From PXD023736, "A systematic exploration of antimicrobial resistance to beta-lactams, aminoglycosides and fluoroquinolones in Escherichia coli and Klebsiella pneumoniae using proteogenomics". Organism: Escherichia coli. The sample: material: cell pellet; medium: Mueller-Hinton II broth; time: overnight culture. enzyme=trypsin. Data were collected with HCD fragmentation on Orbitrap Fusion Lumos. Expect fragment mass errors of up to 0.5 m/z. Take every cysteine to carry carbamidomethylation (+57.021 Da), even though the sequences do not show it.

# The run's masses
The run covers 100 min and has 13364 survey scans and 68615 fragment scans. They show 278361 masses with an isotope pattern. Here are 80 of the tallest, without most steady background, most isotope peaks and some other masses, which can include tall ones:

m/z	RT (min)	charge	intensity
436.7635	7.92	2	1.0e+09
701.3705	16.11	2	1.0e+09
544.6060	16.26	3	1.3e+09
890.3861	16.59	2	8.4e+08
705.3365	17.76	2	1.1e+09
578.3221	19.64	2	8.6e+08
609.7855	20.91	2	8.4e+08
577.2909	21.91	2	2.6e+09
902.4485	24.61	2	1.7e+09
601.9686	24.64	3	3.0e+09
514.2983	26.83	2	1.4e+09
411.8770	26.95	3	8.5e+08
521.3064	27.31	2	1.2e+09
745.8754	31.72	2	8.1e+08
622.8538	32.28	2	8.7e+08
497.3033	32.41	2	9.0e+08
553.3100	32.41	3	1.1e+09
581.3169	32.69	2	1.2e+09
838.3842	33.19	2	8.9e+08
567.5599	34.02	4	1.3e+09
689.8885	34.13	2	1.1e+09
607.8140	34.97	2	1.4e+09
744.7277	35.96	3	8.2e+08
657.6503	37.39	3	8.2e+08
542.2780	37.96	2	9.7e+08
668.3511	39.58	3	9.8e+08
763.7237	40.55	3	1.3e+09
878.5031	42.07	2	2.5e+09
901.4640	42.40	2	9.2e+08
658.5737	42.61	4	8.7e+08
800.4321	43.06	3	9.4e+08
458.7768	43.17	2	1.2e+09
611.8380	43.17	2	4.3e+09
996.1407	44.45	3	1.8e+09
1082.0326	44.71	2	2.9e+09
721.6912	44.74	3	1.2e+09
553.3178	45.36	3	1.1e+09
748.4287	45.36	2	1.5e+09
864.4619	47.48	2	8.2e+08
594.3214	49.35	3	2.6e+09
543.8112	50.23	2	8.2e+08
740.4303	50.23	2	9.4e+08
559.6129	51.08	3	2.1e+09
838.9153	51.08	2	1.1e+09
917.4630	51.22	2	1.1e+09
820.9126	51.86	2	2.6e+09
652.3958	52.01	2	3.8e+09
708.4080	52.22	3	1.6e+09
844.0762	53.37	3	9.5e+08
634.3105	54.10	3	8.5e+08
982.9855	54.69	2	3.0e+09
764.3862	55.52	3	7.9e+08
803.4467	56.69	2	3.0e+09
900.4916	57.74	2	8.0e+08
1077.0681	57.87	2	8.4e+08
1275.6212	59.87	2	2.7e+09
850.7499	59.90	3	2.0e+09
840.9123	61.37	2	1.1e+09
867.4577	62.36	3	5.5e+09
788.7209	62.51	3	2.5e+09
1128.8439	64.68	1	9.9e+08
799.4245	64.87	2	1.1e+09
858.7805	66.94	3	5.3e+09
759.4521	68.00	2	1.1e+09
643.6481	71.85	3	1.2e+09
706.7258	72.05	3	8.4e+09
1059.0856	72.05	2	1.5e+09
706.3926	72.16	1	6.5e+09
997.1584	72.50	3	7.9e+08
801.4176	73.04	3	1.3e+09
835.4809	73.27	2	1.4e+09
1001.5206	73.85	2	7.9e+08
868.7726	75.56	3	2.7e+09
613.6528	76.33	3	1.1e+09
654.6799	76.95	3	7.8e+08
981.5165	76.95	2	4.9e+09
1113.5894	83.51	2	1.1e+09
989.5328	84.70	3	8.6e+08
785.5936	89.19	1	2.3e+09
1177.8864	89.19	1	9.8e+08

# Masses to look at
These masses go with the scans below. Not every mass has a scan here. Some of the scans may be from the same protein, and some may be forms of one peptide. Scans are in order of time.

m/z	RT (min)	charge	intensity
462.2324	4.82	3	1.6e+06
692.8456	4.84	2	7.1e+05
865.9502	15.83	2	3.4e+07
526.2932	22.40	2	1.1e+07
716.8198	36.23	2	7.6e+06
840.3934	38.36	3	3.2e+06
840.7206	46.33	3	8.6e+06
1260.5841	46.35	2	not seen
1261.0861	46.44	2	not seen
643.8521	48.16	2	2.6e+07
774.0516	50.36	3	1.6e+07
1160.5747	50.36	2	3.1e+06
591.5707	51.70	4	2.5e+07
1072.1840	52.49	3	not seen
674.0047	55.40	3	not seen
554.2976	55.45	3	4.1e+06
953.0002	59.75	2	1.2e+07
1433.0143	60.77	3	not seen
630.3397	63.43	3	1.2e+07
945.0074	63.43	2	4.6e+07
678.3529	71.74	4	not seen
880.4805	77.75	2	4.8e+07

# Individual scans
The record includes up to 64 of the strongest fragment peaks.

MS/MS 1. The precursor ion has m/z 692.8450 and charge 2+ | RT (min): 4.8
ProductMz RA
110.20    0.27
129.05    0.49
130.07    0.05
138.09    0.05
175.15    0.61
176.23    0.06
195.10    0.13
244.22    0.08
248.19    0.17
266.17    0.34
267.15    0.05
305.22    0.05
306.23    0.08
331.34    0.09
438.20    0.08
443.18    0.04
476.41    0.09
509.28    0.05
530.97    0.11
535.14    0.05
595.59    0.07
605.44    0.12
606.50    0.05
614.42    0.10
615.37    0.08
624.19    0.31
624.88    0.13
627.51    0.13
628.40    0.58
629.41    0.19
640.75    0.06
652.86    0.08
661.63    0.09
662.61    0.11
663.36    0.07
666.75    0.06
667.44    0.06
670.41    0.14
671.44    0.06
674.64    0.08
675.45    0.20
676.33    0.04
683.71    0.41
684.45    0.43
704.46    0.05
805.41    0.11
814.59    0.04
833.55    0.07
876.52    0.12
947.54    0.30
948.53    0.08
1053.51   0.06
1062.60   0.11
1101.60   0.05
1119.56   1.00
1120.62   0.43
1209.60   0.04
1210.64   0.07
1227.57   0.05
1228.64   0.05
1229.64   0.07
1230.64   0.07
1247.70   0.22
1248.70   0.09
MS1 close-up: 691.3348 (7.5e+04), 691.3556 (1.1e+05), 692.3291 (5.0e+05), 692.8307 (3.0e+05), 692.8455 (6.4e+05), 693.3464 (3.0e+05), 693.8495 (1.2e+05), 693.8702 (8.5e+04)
Suggested sequence: HKGDAATVESVDR
Match probability: 0.99
Protein: Hydrogenase-1 large chain (hyaB, P0ACD8)
What each peak is:
ion	m/z
y_1 +R	175.15
y_4 +SVD	476.41
y_5 +E	605.44
y_6 +V	704.46
y_7 +T	805.41
y_8 +A	876.52
y_9 +A	947.54
y_10 +D	1062.60
y_11 +G	1119.56
y_12 +K	1247.70
y_12 2+	624.19
b_2 +HK	266.17
b_4 +GD	438.20
b_5 +A	509.28
b_12	1210.64
y_11-H2O	1101.60
y_12-H2O	1229.64
b_2-H2O	248.19
b_3-H2O	305.22
b_3-NH3	306.23
parent-H2O 2+	683.71
y_5 iso1	606.50
y_9 iso1	948.53
y_11 iso1	1120.62
y_12 iso1	1248.70

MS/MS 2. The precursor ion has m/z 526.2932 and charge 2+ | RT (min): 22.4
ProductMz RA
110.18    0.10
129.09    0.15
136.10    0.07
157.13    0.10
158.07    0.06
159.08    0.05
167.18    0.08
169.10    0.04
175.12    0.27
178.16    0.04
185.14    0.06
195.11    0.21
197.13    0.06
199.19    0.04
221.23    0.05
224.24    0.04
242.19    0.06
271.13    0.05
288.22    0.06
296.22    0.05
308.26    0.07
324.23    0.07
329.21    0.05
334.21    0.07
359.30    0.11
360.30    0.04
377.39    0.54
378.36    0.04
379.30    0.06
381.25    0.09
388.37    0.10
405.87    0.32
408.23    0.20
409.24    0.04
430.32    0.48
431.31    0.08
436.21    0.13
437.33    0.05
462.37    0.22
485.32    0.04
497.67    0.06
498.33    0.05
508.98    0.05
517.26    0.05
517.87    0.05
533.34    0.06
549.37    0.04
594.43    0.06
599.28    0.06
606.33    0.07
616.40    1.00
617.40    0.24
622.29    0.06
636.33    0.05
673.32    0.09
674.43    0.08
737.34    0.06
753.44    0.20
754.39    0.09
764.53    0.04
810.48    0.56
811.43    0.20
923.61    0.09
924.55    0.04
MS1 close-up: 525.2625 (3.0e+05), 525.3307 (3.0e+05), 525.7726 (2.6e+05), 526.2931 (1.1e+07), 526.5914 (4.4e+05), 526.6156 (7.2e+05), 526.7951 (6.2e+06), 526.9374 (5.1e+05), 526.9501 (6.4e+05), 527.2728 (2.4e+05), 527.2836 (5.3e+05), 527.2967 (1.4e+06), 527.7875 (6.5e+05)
Suggested sequence: GALGHWAAIR
Match probability: 0.99
Protein: Hydrogenase-1 large chain (hyaB, P0ACD8)
What each peak is:
ion	m/z
y_1 +R	175.12
y_2 +I	288.22
y_3 +A	359.30
y_4 +A	430.32
y_5 +W	616.40
y_6 +H	753.44
y_6 2+	377.39
y_7 +G	810.48
y_7 2+	405.87
y_8 +L	923.61
y_8 2+	462.37
b_2 +GA	129.09
b_3 +L	242.19
b_5 +GH	436.21
b_6 +W	622.29
b_8 +AA	764.53
y_1-H2O	157.13
y_5-NH3	599.28
b_3-H2O	224.24
a_5	408.23
Imm-H	110.18
y_4 iso1	431.31
y_5 iso1	617.40
y_6 iso1	754.39
y_7 iso1	811.43
y_8 iso1	924.55

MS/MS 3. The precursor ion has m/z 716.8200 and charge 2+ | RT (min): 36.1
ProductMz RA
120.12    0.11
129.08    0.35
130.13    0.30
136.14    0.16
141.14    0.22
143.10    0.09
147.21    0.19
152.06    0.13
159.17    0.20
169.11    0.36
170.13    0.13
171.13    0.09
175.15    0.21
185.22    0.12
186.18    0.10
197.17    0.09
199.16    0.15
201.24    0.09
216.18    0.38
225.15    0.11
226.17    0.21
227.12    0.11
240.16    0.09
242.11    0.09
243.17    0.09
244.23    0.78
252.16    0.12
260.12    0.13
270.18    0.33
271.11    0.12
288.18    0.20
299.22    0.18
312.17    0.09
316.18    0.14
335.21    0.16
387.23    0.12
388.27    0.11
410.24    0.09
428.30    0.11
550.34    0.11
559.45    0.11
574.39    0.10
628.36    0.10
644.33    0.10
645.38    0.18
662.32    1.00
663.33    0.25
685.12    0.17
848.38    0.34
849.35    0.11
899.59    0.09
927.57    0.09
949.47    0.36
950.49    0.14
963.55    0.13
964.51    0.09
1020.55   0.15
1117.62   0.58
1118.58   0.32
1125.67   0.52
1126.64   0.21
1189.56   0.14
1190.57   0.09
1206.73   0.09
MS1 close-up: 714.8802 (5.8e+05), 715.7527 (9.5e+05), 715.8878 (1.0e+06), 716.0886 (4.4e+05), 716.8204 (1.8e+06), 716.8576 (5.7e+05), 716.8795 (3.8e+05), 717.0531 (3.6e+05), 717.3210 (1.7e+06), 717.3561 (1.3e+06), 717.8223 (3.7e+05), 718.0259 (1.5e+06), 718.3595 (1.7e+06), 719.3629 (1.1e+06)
Suggested sequence: WEPATWPTECR
Match probability: 0.99
Protein: Hydrogenase-1 large chain (hyaB, P0ACD8)
What each peak is:
ion	m/z
y_1 +R	175.15
y_2 +C	335.21
y_5 +PTE	662.32
y_6 +W	848.38
y_7 +T	949.47
y_8 +A	1020.55
y_9 +P	1117.62
y_9 2+	559.45
b_2 +WE	316.18
y_5-H2O	644.33
a_2	288.18
y_5 iso1	663.33
y_6 iso1	849.35
y_7 iso1	950.49
y_9 iso1	1118.58

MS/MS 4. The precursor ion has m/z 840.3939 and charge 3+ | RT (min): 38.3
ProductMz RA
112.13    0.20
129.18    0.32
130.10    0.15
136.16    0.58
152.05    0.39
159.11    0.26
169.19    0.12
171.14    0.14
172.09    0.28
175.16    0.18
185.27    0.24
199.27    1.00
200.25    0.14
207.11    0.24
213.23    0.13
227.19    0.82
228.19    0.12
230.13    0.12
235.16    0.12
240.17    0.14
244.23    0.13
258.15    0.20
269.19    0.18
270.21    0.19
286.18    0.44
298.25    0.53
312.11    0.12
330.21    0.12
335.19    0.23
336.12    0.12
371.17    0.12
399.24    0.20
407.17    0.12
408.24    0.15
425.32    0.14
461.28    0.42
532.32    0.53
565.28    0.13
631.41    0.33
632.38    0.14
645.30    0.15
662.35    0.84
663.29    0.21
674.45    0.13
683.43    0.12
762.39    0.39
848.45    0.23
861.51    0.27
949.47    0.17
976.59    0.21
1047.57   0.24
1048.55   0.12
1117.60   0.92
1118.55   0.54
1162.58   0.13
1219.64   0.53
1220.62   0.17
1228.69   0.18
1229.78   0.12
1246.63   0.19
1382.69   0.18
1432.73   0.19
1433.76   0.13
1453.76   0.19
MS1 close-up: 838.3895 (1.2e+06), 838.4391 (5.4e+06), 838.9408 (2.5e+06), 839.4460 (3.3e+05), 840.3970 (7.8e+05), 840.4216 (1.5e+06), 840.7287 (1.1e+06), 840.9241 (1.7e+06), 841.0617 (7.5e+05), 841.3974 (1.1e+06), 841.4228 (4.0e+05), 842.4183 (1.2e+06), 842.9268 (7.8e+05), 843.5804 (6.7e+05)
Relative to scan 3, the neutral mass is about 1086.53 Da heavier. Recurring here: that scan's y_1, y_2, y_5, y_6, y_7 and y_9.
Suggested sequence: NGNLATASTEKWEPATWPTECR
Match probability: 0.99
Protein: Hydrogenase-1 large chain (hyaB, P0ACD8)
What each peak is:
ion	m/z
y_1 +R	175.16
y_2 +C	335.19
y_4 +TE	565.28
y_5 +P	662.35
y_6 +W	848.45
y_7 +T	949.47
y_9 +PA	1117.60
y_10 +E	1246.63
y_11 +W	1432.73
b_2 +NG	172.09
b_3 +N	286.18
b_4 +L	399.24
y_5-NH3	645.30
y_10-H2O	1228.69
b_3-NH3	269.19
a_3	258.15
Imm-W	159.11
y_5 iso1	663.29
y_9 iso1	1118.55
y_10-H2O iso1	1229.78
y_11 iso1	1433.76

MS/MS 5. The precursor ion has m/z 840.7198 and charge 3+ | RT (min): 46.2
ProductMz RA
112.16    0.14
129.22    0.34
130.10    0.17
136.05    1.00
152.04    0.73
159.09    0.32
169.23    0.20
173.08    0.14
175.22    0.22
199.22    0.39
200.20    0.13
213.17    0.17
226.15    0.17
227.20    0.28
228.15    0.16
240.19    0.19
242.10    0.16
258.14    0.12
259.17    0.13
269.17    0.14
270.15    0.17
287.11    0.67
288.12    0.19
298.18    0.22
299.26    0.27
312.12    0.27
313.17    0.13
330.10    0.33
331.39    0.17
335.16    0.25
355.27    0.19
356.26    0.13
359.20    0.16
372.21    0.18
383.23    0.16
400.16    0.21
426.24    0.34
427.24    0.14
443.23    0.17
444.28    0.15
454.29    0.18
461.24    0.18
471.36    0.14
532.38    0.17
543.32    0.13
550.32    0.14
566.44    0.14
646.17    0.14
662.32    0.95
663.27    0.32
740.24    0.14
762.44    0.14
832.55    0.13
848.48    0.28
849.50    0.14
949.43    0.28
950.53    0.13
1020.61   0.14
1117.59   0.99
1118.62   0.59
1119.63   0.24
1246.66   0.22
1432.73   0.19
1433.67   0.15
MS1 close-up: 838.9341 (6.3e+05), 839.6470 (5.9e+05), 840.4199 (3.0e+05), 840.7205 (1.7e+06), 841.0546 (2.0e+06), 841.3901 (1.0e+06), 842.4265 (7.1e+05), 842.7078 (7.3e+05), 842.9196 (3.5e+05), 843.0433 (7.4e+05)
Relative to scan 4, this peptide measures about 0.98 Da heavier. Recurring here: scan 4's y_1, y_2, y_5, y_6, y_7, y_10 and y_11.
Suggested sequence: N(deam)GNLATASTEKWEPATWPTECR
Match probability: 0.90
Close rivals: NGN(deam)LATASTEKWEPATWPTECR, 0.05
Same sequence; the site is what is uncertain.
Protein: Hydrogenase-1 large chain (hyaB, P0ACD8)
What each peak is (top candidate):
ion	m/z
y_1 +R	175.22
y_2 +C	335.16
y_5 +PTE	662.32
y_6 +W	848.48
y_7 +T	949.43
y_10 +EPA	1246.66
y_11 +W	1432.73
b_2 +N(deam)G	173.08
b_3 +N	287.11
b_4 +L	400.16
b_5 +A	471.36
b_3-H2O	269.17
b_3-NH3	270.15
b_4-NH3	383.23
b_5-NH3	454.29
a_3	259.17
a_4	372.21
a_5	443.23
y_8 or b_19-NH3 2+	1020.61
y_9 or y_19 2+	1117.59
Imm-W	159.09
y_5 iso1	663.27
y_6 iso1	849.50
y_7 iso1	950.53
y_11 iso1	1433.67

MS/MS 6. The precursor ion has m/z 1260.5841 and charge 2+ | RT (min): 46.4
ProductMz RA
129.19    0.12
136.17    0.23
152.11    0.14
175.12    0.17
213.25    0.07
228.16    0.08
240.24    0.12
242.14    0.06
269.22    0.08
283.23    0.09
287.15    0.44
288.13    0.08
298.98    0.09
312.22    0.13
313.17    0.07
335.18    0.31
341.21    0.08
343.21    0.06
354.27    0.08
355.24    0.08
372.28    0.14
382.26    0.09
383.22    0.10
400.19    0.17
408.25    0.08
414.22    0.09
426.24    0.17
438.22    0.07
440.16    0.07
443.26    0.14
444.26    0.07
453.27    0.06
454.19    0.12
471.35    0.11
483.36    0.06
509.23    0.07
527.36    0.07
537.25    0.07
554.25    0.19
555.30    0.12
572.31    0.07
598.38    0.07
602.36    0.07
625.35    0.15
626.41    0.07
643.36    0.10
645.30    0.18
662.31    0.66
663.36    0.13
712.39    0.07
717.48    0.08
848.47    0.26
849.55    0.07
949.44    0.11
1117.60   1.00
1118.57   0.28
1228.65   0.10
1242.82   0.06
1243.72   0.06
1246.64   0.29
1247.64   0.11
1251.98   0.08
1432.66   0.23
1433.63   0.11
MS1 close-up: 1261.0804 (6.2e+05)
The same neutral mass as scan 5, in a different charge state and at about the same time. Shared peaks include that scan's b_5, y_1, y_2, y_5, y_6, y_7, y_10 and y_11.
Suggested sequence: N(deam)GNLATASTEKWEPATWPTECR
Match probability: 0.55
Close rivals: NGN(deam)LATASTEKWEPATWPTECR, 0.40
Same sequence; the site is what is uncertain.
Protein: Hydrogenase-1 large chain (hyaB, P0ACD8)
What each peak is (top candidate):
ion	m/z
y_1 +R	175.12
y_2 +C	335.18
y_5 +PTE	662.31
y_6 +W	848.47
y_7 +T	949.44
y_9 +PA	1117.60
y_10 +E	1246.64
y_11 +W	1432.66
b_3 +N(deam)GN	287.15
b_4 +L	400.19
b_5 +A	471.35
b_6 +T	572.31
b_7 +A	643.36
y_5-NH3	645.30
y_10-H2O	1228.65
b_3-H2O	269.22
b_4-H2O	382.26
b_4-NH3	383.22
b_5-H2O	453.27
b_5-NH3	454.19
b_6-H2O	554.25
b_7-H2O	625.35
b_8-H2O	712.39
a_4	372.28
a_5	443.26
y_5 iso1	663.36
y_6 iso1	849.55
y_9 iso1	1118.57
y_10 iso1	1247.64
y_11 iso1	1433.63

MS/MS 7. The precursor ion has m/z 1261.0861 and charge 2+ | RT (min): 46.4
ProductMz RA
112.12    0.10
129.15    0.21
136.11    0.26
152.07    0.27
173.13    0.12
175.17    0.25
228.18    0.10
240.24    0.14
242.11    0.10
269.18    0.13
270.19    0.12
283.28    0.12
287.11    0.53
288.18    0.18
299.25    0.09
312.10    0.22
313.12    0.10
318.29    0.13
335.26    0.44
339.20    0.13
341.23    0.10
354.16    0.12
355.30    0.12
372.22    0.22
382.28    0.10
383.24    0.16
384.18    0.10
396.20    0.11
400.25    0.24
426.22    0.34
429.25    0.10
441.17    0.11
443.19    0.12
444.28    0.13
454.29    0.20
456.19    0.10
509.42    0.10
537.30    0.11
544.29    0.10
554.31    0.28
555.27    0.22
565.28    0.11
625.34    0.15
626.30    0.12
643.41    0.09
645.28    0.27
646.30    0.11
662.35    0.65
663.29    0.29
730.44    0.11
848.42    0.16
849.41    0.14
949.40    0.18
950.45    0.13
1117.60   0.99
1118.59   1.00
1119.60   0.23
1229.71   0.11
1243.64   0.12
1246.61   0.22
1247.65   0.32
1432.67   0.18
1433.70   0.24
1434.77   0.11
Suggested sequence: N(deam)GNLATASTEKWEPATWPTECR with an M+1 precursor
Match probability: 0.60
Close rivals: NGN(deam)LATASTEKWEPATWPTECR with an M+1 precursor, 0.25
Protein: Hydrogenase-1 large chain (hyaB, P0ACD8)
What each peak is (top candidate):
ion	m/z
y_1 +R	175.17
y_2 +C	335.26
y_4 +TE	565.28
y_5 +P	662.35
y_6 +W	848.42
y_7 +T	949.40
y_9 +PA	1117.60
y_10 +E	1246.61
y_11 +W	1432.67
b_2 +N(deam)G	173.13
b_3 +N	287.11
b_4 +L	400.25
b_7 +ATA	643.41
b_8 +S	730.44
y_5-NH3	645.28
b_3-H2O	269.18
b_4-H2O	382.28
b_4-NH3	383.24
b_5-NH3	454.29
b_6-H2O	554.31
b_7-H2O	625.34
a_4	372.22
a_5	443.19
a_6	544.29
y_5-NH3 iso1	646.30
y_5 iso1	663.29
y_7 iso1	950.45

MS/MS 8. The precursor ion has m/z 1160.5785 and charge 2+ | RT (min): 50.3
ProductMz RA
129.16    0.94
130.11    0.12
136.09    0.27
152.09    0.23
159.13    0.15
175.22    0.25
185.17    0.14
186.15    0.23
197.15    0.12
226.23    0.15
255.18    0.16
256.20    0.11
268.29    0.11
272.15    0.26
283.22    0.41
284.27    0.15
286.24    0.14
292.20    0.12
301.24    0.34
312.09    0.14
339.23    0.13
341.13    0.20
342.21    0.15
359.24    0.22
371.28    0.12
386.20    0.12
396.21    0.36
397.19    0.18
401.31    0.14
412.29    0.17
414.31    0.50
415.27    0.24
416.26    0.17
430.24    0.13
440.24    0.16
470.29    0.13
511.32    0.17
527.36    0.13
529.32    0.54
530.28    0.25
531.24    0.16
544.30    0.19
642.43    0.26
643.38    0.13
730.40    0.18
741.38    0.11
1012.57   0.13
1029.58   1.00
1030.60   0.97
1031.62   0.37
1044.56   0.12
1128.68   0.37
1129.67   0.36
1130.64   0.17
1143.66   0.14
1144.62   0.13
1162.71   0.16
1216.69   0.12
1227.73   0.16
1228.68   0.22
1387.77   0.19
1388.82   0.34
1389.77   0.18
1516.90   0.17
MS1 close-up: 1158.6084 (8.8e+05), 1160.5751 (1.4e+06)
Suggested sequence: DGKIDLYQCVVPTTWNASPR
Match probability: 0.99
Protein: Hydrogenase-1 large chain (hyaB, P0ACD8)
What each peak is:
ion	m/z
y_1 +R	175.22
y_2 +P	272.15
y_3 +S	359.24
y_4 +A	430.24
y_5 +N	544.30
y_6 +W	730.40
y_9 +PTT	1029.58
y_10 +V	1128.68
y_11 +V	1227.73
y_12 +C	1387.77
b_3 +DGK	301.24
b_4 +I	414.31
b_5 +D	529.32
b_6 +L	642.43
b_12	1388.82
y_2-NH3	255.18
y_4-H2O	412.29
y_5-NH3	527.36
y_9-NH3	1012.57
b_3-H2O	283.22
b_4-H2O	396.21
b_5-H2O	511.32
Imm-Y	136.09
Imm-W	159.13
b_5 iso1	530.28
b_6 iso1	643.38
b_12 iso1	1389.77

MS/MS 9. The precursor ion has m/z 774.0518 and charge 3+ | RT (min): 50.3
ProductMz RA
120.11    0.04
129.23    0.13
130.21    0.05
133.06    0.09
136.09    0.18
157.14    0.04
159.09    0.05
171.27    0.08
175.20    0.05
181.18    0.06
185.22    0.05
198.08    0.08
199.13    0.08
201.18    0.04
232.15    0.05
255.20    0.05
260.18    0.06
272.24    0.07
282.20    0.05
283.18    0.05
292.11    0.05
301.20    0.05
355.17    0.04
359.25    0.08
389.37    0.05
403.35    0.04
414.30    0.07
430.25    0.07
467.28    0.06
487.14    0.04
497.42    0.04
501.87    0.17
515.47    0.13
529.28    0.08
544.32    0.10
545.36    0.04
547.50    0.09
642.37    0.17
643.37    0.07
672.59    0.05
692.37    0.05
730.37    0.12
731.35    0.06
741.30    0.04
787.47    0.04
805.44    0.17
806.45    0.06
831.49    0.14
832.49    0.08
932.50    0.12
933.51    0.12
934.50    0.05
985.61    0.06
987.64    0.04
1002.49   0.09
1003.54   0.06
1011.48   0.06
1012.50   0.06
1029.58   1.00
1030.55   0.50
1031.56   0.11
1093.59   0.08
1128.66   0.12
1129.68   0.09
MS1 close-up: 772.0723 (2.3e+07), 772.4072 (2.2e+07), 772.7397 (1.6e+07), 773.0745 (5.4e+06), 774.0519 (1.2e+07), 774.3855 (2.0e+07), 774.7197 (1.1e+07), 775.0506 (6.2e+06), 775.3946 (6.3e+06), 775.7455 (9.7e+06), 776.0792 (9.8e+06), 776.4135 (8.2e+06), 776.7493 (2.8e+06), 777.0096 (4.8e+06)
Same neutral mass as scan 8, at another charge and at about the same time. The peaks in common include that scan's y_1, y_2, y_3, y_4, y_5, y_6, y_9 and y_10.
Suggested sequence: DGKIDLYQCVVPTTWNASPR
Match probability: 0.99
Protein: Hydrogenase-1 large chain (hyaB, P0ACD8)
What each peak is:
ion	m/z
y_1 +R	175.20
y_2 +P	272.24
y_3 +S	359.25
y_4 +A	430.25
y_5 +N	544.32
y_6 +W	730.37
y_7 +T	831.49
y_8 +T	932.50
y_9 +P	1029.58
y_9 2+	515.47
y_10 +V	1128.66
b_3 +DGK	301.20
b_4 +I	414.30
b_5 +D	529.28
b_6 +L	642.37
b_7 +Y	805.44
b_7 2+	403.35
b_8 +Q	933.51
b_9 +C	1093.59
b_9 2+	547.50
y_1-H2O	157.14
y_2-NH3	255.20
Imm-Y	136.09
Imm-W	159.09
y_5 iso1	545.36
b_6 iso1	643.37
y_6 iso1	731.35
b_7 iso1	806.45
y_7 iso1	832.49
b_8 iso1	934.50
y_9 iso1	1030.55
y_10 iso1	1129.68

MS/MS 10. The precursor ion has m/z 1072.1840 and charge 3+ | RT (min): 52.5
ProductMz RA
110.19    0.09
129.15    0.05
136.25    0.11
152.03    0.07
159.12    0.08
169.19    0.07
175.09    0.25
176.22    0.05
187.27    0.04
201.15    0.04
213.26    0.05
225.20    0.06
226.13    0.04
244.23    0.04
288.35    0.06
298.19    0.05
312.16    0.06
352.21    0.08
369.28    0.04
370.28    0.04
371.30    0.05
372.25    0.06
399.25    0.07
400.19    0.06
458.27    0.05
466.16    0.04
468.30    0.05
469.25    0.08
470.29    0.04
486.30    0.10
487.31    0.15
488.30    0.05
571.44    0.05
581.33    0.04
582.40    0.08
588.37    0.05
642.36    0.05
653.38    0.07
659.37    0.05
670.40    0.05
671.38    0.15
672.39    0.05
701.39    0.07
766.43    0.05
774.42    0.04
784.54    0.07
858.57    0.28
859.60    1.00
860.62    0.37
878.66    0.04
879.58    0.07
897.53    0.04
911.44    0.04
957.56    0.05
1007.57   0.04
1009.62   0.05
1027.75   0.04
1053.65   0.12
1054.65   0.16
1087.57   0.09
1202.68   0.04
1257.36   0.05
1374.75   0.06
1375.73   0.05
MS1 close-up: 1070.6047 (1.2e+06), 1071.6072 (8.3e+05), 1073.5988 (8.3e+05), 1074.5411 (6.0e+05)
Suggested sequence: TLHSFDPCLACSTHVLGDDGSELISVQVR with an M+1 precursor
Match probability: 0.90
Protein: Hydrogenase-1 large chain (hyaB, P0ACD8)
What each peak is:
ion	m/z
y_1 +R	175.09
y_5	588.37
y_10	1087.57
y_11 +D	1202.68
y_12 2+ +D	659.37
y_13 +G	1374.75
b_3 +TLH	352.21
b_18 3+	671.38
b_16-H2O 2+	911.44
Imm-H	110.19
y_13 iso1	1375.73

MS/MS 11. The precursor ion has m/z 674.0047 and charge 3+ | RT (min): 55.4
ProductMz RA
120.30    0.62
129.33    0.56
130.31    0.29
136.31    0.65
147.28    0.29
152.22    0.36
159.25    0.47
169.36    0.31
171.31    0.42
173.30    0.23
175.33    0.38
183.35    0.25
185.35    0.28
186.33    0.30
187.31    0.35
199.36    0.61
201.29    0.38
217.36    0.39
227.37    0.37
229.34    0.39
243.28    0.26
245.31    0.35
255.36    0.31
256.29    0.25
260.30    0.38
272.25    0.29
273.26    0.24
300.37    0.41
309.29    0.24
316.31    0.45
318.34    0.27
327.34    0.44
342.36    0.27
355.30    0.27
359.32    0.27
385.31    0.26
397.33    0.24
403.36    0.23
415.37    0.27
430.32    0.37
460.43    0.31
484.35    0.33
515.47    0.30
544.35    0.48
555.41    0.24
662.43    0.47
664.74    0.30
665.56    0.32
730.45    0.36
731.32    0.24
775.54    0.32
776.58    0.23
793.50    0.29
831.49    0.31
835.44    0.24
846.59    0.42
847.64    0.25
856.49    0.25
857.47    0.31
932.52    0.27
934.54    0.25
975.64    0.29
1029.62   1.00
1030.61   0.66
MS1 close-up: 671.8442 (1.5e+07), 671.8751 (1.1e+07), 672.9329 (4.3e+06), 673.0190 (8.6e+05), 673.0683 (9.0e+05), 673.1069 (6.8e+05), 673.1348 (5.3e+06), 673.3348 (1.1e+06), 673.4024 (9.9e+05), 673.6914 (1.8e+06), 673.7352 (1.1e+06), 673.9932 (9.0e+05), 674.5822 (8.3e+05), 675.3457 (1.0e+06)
Relative to scan 9, this peptide measures about 300.14 Da lighter. Shared peaks include that scan's y_3, y_4, y_5, y_6, y_7, y_8, y_9 and y_9 2+. Moved by the same mass: that scan's b_5 to 229.34 (b_2 here), b_6 to 342.36 (b_3 here), b_9 to 793.50 (b_6 here).
Suggested sequence: IDLYQCVVPTTWNASPR
Match probability: 0.99
Protein: Hydrogenase-1 large chain (hyaB, P0ACD8)
What each peak is:
ion	m/z
y_1 +R	175.33
y_2 +P	272.25
y_3 +S	359.32
y_4 +A	430.32
y_5 +N	544.35
y_6 +W	730.45
y_7 +T	831.49
y_8 +T	932.52
y_9 +P	1029.62
y_9 2+	515.47
b_2 +ID	229.34
b_3 +L	342.36
b_6 +YQC	793.50
a_2	201.29
Imm-Y	136.31
Imm-W	159.25
y_9 iso1	1030.61

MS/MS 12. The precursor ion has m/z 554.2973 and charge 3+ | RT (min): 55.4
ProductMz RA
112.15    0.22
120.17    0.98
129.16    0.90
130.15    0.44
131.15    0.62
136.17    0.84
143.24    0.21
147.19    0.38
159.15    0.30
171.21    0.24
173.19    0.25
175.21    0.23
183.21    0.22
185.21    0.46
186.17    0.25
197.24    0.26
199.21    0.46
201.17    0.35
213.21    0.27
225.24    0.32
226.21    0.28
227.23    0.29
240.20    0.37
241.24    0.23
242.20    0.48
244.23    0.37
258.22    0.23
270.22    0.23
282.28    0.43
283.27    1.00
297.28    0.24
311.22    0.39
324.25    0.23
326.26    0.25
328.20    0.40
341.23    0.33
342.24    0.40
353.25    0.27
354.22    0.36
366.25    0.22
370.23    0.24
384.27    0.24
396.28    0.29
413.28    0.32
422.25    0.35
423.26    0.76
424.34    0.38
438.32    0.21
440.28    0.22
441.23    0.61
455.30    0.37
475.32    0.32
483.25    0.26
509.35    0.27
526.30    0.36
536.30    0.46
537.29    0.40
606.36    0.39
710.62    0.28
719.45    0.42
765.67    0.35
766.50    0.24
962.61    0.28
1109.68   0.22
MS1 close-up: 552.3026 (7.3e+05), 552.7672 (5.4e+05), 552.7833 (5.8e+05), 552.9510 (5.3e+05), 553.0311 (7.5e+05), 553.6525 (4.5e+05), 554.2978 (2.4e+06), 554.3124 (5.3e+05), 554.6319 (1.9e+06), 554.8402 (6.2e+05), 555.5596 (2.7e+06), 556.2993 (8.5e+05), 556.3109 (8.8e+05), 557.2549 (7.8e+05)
Suggested sequence: LQYFFDKLMTNLK
Match probability: 0.99
Protein: Hydrogenase-1 large chain (hyaB, P0ACD8)
What each peak is:
ion	m/z
y_1 +K	147.19
y_4 +TNL	475.32
y_5 +M	606.36
y_6 +L	719.45
y_7 3+ +K	283.27
y_8 +D	962.61
y_9 +F	1109.68
y_11 2+ +YF	710.62
b_2 +LQ	242.20
y_1-H2O	129.16
Imm-F	120.17
Imm-Y	136.17

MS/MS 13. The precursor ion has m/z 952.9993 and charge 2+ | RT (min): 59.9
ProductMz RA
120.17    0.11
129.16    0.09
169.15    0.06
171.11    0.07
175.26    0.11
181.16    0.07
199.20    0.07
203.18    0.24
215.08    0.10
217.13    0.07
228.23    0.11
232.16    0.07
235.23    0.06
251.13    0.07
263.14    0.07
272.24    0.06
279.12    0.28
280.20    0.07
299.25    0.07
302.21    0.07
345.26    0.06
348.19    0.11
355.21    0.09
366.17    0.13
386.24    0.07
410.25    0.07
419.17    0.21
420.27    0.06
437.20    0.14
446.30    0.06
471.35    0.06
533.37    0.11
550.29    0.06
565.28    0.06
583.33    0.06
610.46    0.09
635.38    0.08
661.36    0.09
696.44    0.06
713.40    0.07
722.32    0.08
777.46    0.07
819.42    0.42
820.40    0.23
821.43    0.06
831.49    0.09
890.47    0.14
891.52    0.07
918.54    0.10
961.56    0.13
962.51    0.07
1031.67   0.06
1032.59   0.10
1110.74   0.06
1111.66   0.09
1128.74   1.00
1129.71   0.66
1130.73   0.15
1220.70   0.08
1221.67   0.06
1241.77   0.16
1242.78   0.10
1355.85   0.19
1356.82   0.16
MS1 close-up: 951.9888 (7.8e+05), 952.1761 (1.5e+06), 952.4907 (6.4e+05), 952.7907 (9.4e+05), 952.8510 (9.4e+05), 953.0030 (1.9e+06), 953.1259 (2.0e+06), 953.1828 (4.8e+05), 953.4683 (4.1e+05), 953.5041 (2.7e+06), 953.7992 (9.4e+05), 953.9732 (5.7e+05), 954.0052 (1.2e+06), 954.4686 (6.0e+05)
Suggested sequence: M(ox)MSALNLPLSGIQSTLGR
Match probability: 0.55
Close rivals: MM(ox)SALNLPLSGIQSTLGR, 0.45
Same sequence; the site is what is uncertain.
Protein: Hydrogenase-1 large chain (hyaB, P0ACD8)
What each peak is (top candidate):
ion	m/z
y_1 +R	175.26
y_2 +G	232.16
y_3 +L	345.26
y_4 +T	446.30
y_5 +S	533.37
y_6 +Q	661.36
y_8 +GI	831.49
y_9 +S	918.54
y_10 +L	1031.67
y_11 +P	1128.74
y_12 +L	1241.77
y_13 +N	1355.85
b_2 +M(ox)M	279.12
b_3 +S	366.17
b_4 +A	437.20
b_5 +L	550.29
b_7 +NL	777.46
y_2-NH3	215.08
y_11-H2O	1110.74
y_11-NH3	1111.66
b_3-H2O	348.19
b_4-H2O	419.17
a_1	120.17
a_2	251.13
b_4-H2O iso1	420.27
y_11 iso1	1129.71
y_12 iso1	1242.78
y_13 iso1	1356.82

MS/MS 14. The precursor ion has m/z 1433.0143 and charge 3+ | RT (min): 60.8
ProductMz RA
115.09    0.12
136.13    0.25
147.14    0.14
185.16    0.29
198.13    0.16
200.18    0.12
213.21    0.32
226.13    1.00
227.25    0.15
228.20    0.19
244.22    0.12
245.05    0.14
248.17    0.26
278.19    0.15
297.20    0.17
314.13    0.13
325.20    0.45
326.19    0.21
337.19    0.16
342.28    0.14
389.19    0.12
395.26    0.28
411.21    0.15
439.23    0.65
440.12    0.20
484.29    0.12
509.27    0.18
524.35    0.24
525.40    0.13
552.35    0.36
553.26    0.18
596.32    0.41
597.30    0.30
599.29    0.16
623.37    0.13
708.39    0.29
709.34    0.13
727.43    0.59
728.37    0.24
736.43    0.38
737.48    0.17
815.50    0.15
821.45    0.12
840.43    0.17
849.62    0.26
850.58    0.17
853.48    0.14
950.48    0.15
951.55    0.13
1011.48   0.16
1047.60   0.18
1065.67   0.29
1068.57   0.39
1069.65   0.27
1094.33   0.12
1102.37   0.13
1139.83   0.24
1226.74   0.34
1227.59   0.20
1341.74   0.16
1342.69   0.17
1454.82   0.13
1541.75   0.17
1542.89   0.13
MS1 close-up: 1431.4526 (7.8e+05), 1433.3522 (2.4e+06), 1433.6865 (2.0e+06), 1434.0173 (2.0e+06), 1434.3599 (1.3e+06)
Suggested sequence: VILTGDHITDSTSSQDEYNQPQVNISLDSAGGNIMSNFTK
Match probability: 0.99
Protein: Protein translocase subunit SecD (secD, P0AG91)
What each peak is:
ion	m/z
y_1 +K	147.14
y_2 +T	248.17
y_3 +F	395.26
y_3 2+	198.13
y_4 +N	509.27
y_5 +S	596.32
y_6 +M	727.43
y_7 +I	840.43
y_9 +GN	1011.48
y_10 +G	1068.57
y_12 +SA	1226.74
y_13 +D	1341.74
y_14 +L	1454.82
y_15 +S	1541.75
b_2 +VI	213.21
b_5 +LTG	484.29
b_6 +D	599.29
b_7 +H	736.43
b_8 +I	849.62
b_9 +T	950.48
b_10 +D	1065.67
a_2	185.16
Imm-Y	136.13
y_6 iso1	728.37
b_7 iso1	737.48
b_8 iso1	850.58
y_10 iso1	1069.65
y_12 iso1	1227.59
y_13 iso1	1342.69
y_15 iso1	1542.89

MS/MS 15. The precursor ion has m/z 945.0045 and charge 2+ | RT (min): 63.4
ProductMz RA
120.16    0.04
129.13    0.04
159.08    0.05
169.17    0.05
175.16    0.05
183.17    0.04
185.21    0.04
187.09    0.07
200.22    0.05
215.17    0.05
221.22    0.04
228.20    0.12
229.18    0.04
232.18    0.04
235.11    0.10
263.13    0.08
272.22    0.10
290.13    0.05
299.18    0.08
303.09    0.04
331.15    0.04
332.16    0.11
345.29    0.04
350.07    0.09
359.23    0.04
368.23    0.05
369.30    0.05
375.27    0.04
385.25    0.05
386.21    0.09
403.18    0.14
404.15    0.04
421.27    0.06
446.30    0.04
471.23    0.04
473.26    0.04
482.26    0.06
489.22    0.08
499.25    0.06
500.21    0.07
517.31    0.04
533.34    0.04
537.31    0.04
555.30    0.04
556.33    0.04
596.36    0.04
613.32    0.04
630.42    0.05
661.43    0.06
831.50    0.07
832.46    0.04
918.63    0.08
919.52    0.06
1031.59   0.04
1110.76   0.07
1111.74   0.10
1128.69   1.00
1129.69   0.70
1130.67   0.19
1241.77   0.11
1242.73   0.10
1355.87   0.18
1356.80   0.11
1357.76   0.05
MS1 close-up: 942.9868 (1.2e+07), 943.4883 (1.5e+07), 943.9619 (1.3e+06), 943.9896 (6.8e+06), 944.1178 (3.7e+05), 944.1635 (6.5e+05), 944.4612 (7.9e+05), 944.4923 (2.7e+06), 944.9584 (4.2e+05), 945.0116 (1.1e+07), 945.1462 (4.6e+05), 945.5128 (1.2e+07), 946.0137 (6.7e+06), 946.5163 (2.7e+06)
Suggested sequence: MMSALNLPLSGIQSTLGR
Match probability: 0.99
Protein: Hydrogenase-1 large chain (hyaB, P0ACD8)
What each peak is:
ion	m/z
y_1 +R	175.16
y_2 +G	232.18
y_3 +L	345.29
y_4 +T	446.30
y_5 +S	533.34
y_6 +Q	661.43
y_8 +GI	831.50
y_9 +S	918.63
y_10 +L	1031.59
y_11 +P	1128.69
y_12 +L	1241.77
y_13 +N	1355.87
b_2 +MM	263.13
b_3 +S	350.07
b_4 +A	421.27
y_2-NH3	215.17
y_11-H2O	1110.76
y_11-NH3	1111.74
b_3-H2O	332.16
b_4-H2O	403.18
b_6-H2O	630.42
a_2	235.11
y_8 iso1	832.46
y_9 iso1	919.52
y_11 iso1	1129.69
y_12 iso1	1242.73

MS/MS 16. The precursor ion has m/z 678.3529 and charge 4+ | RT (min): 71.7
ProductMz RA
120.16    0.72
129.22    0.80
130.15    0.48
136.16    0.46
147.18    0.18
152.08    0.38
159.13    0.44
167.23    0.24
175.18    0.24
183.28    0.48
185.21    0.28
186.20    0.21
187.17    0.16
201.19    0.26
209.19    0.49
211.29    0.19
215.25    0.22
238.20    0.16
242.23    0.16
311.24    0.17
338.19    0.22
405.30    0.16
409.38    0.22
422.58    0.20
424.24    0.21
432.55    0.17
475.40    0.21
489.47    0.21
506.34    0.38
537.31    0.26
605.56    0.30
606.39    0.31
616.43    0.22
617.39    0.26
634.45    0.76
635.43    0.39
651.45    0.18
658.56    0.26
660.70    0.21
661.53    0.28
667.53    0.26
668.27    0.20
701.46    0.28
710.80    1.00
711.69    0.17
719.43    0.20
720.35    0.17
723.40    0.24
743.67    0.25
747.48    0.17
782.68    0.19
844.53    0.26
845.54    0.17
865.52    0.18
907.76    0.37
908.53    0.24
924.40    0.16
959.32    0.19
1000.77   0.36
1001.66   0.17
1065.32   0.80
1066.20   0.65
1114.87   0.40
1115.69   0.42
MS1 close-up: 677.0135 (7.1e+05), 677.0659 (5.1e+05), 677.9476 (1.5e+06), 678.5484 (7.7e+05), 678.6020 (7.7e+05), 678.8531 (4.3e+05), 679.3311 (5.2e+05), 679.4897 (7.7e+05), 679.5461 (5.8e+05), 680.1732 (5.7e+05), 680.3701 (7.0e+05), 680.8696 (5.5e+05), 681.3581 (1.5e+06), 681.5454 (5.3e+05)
Compared with scan 12, the neutral mass is about 1049.51 Da heavier. Recurring here: that scan's y_1, y_4, y_5, y_6 and y_11 2+.
Suggested sequence: AHEAQWAAGKLQYFFDKLMTNLK
Match probability: 0.99
Protein: Hydrogenase-1 large chain (hyaB, P0ACD8)
What each peak is:
ion	m/z
y_1 +K	147.18
y_4 +TNL	475.40
y_4 2+	238.20
y_5 +M	606.39
y_6 +L	719.43
y_11 2+	710.80
y_16 2+	959.32
b_2 +AH	209.19
b_3 +E	338.19
b_5 +AQ	537.31
b_6 +W	723.40
b_8 +AA	865.52
y_1-H2O	129.22
y_2-H2O	242.23
y_7 2+ or b_8-H2O 2+	424.24
y_6-H2O or y_11-H2O 2+	701.46
Imm-F	120.16
Imm-Y	136.16
Imm-W	159.13

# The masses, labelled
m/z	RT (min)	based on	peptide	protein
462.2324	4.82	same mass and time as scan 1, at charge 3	HKGDAATVESVDR	hyaB
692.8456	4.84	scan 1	HKGDAATVESVDR	hyaB
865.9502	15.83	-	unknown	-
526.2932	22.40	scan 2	GALGHWAAIR	hyaB
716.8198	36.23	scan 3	WEPATWPTECR	hyaB
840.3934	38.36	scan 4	NGNLATASTEKWEPATWPTECR	hyaB
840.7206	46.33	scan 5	N(deam)GNLATASTEKWEPATWPTECR (site uncertain)	hyaB
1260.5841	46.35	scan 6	N(deam)GNLATASTEKWEPATWPTECR (site uncertain)	hyaB
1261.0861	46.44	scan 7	N(deam)GNLATASTEKWEPATWPTECR with an M+1 precursor (uncertain)	hyaB
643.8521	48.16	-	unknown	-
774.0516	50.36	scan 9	DGKIDLYQCVVPTTWNASPR	hyaB
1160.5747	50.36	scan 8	DGKIDLYQCVVPTTWNASPR	hyaB
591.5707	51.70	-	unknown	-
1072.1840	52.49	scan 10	TLHSFDPCLACSTHVLGDDGSELISVQVR with an M+1 precursor	hyaB
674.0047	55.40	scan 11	IDLYQCVVPTTWNASPR	hyaB
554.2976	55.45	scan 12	LQYFFDKLMTNLK	hyaB
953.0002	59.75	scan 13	M(ox)MSALNLPLSGIQSTLGR (site uncertain)	hyaB
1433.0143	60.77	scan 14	VILTGDHITDSTSSQDEYNQPQVNISLDSAGGNIMSNFTK	secD
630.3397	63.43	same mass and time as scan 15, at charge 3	MMSALNLPLSGIQSTLGR	hyaB
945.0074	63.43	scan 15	MMSALNLPLSGIQSTLGR	hyaB
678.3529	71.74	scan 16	AHEAQWAAGKLQYFFDKLMTNLK	hyaB
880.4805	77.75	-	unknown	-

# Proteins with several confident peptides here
- Scans 1, 2, 3, 4, 5, 6, 7, 8, 9, 10, 11, 12, 13, 15 and 16: 10 peptides of Hydrogenase-1 large chain (hyaB, P0ACD8). These scans cover residues 421-451, 456-500, 510-539 and 569-597 of its 597 residues.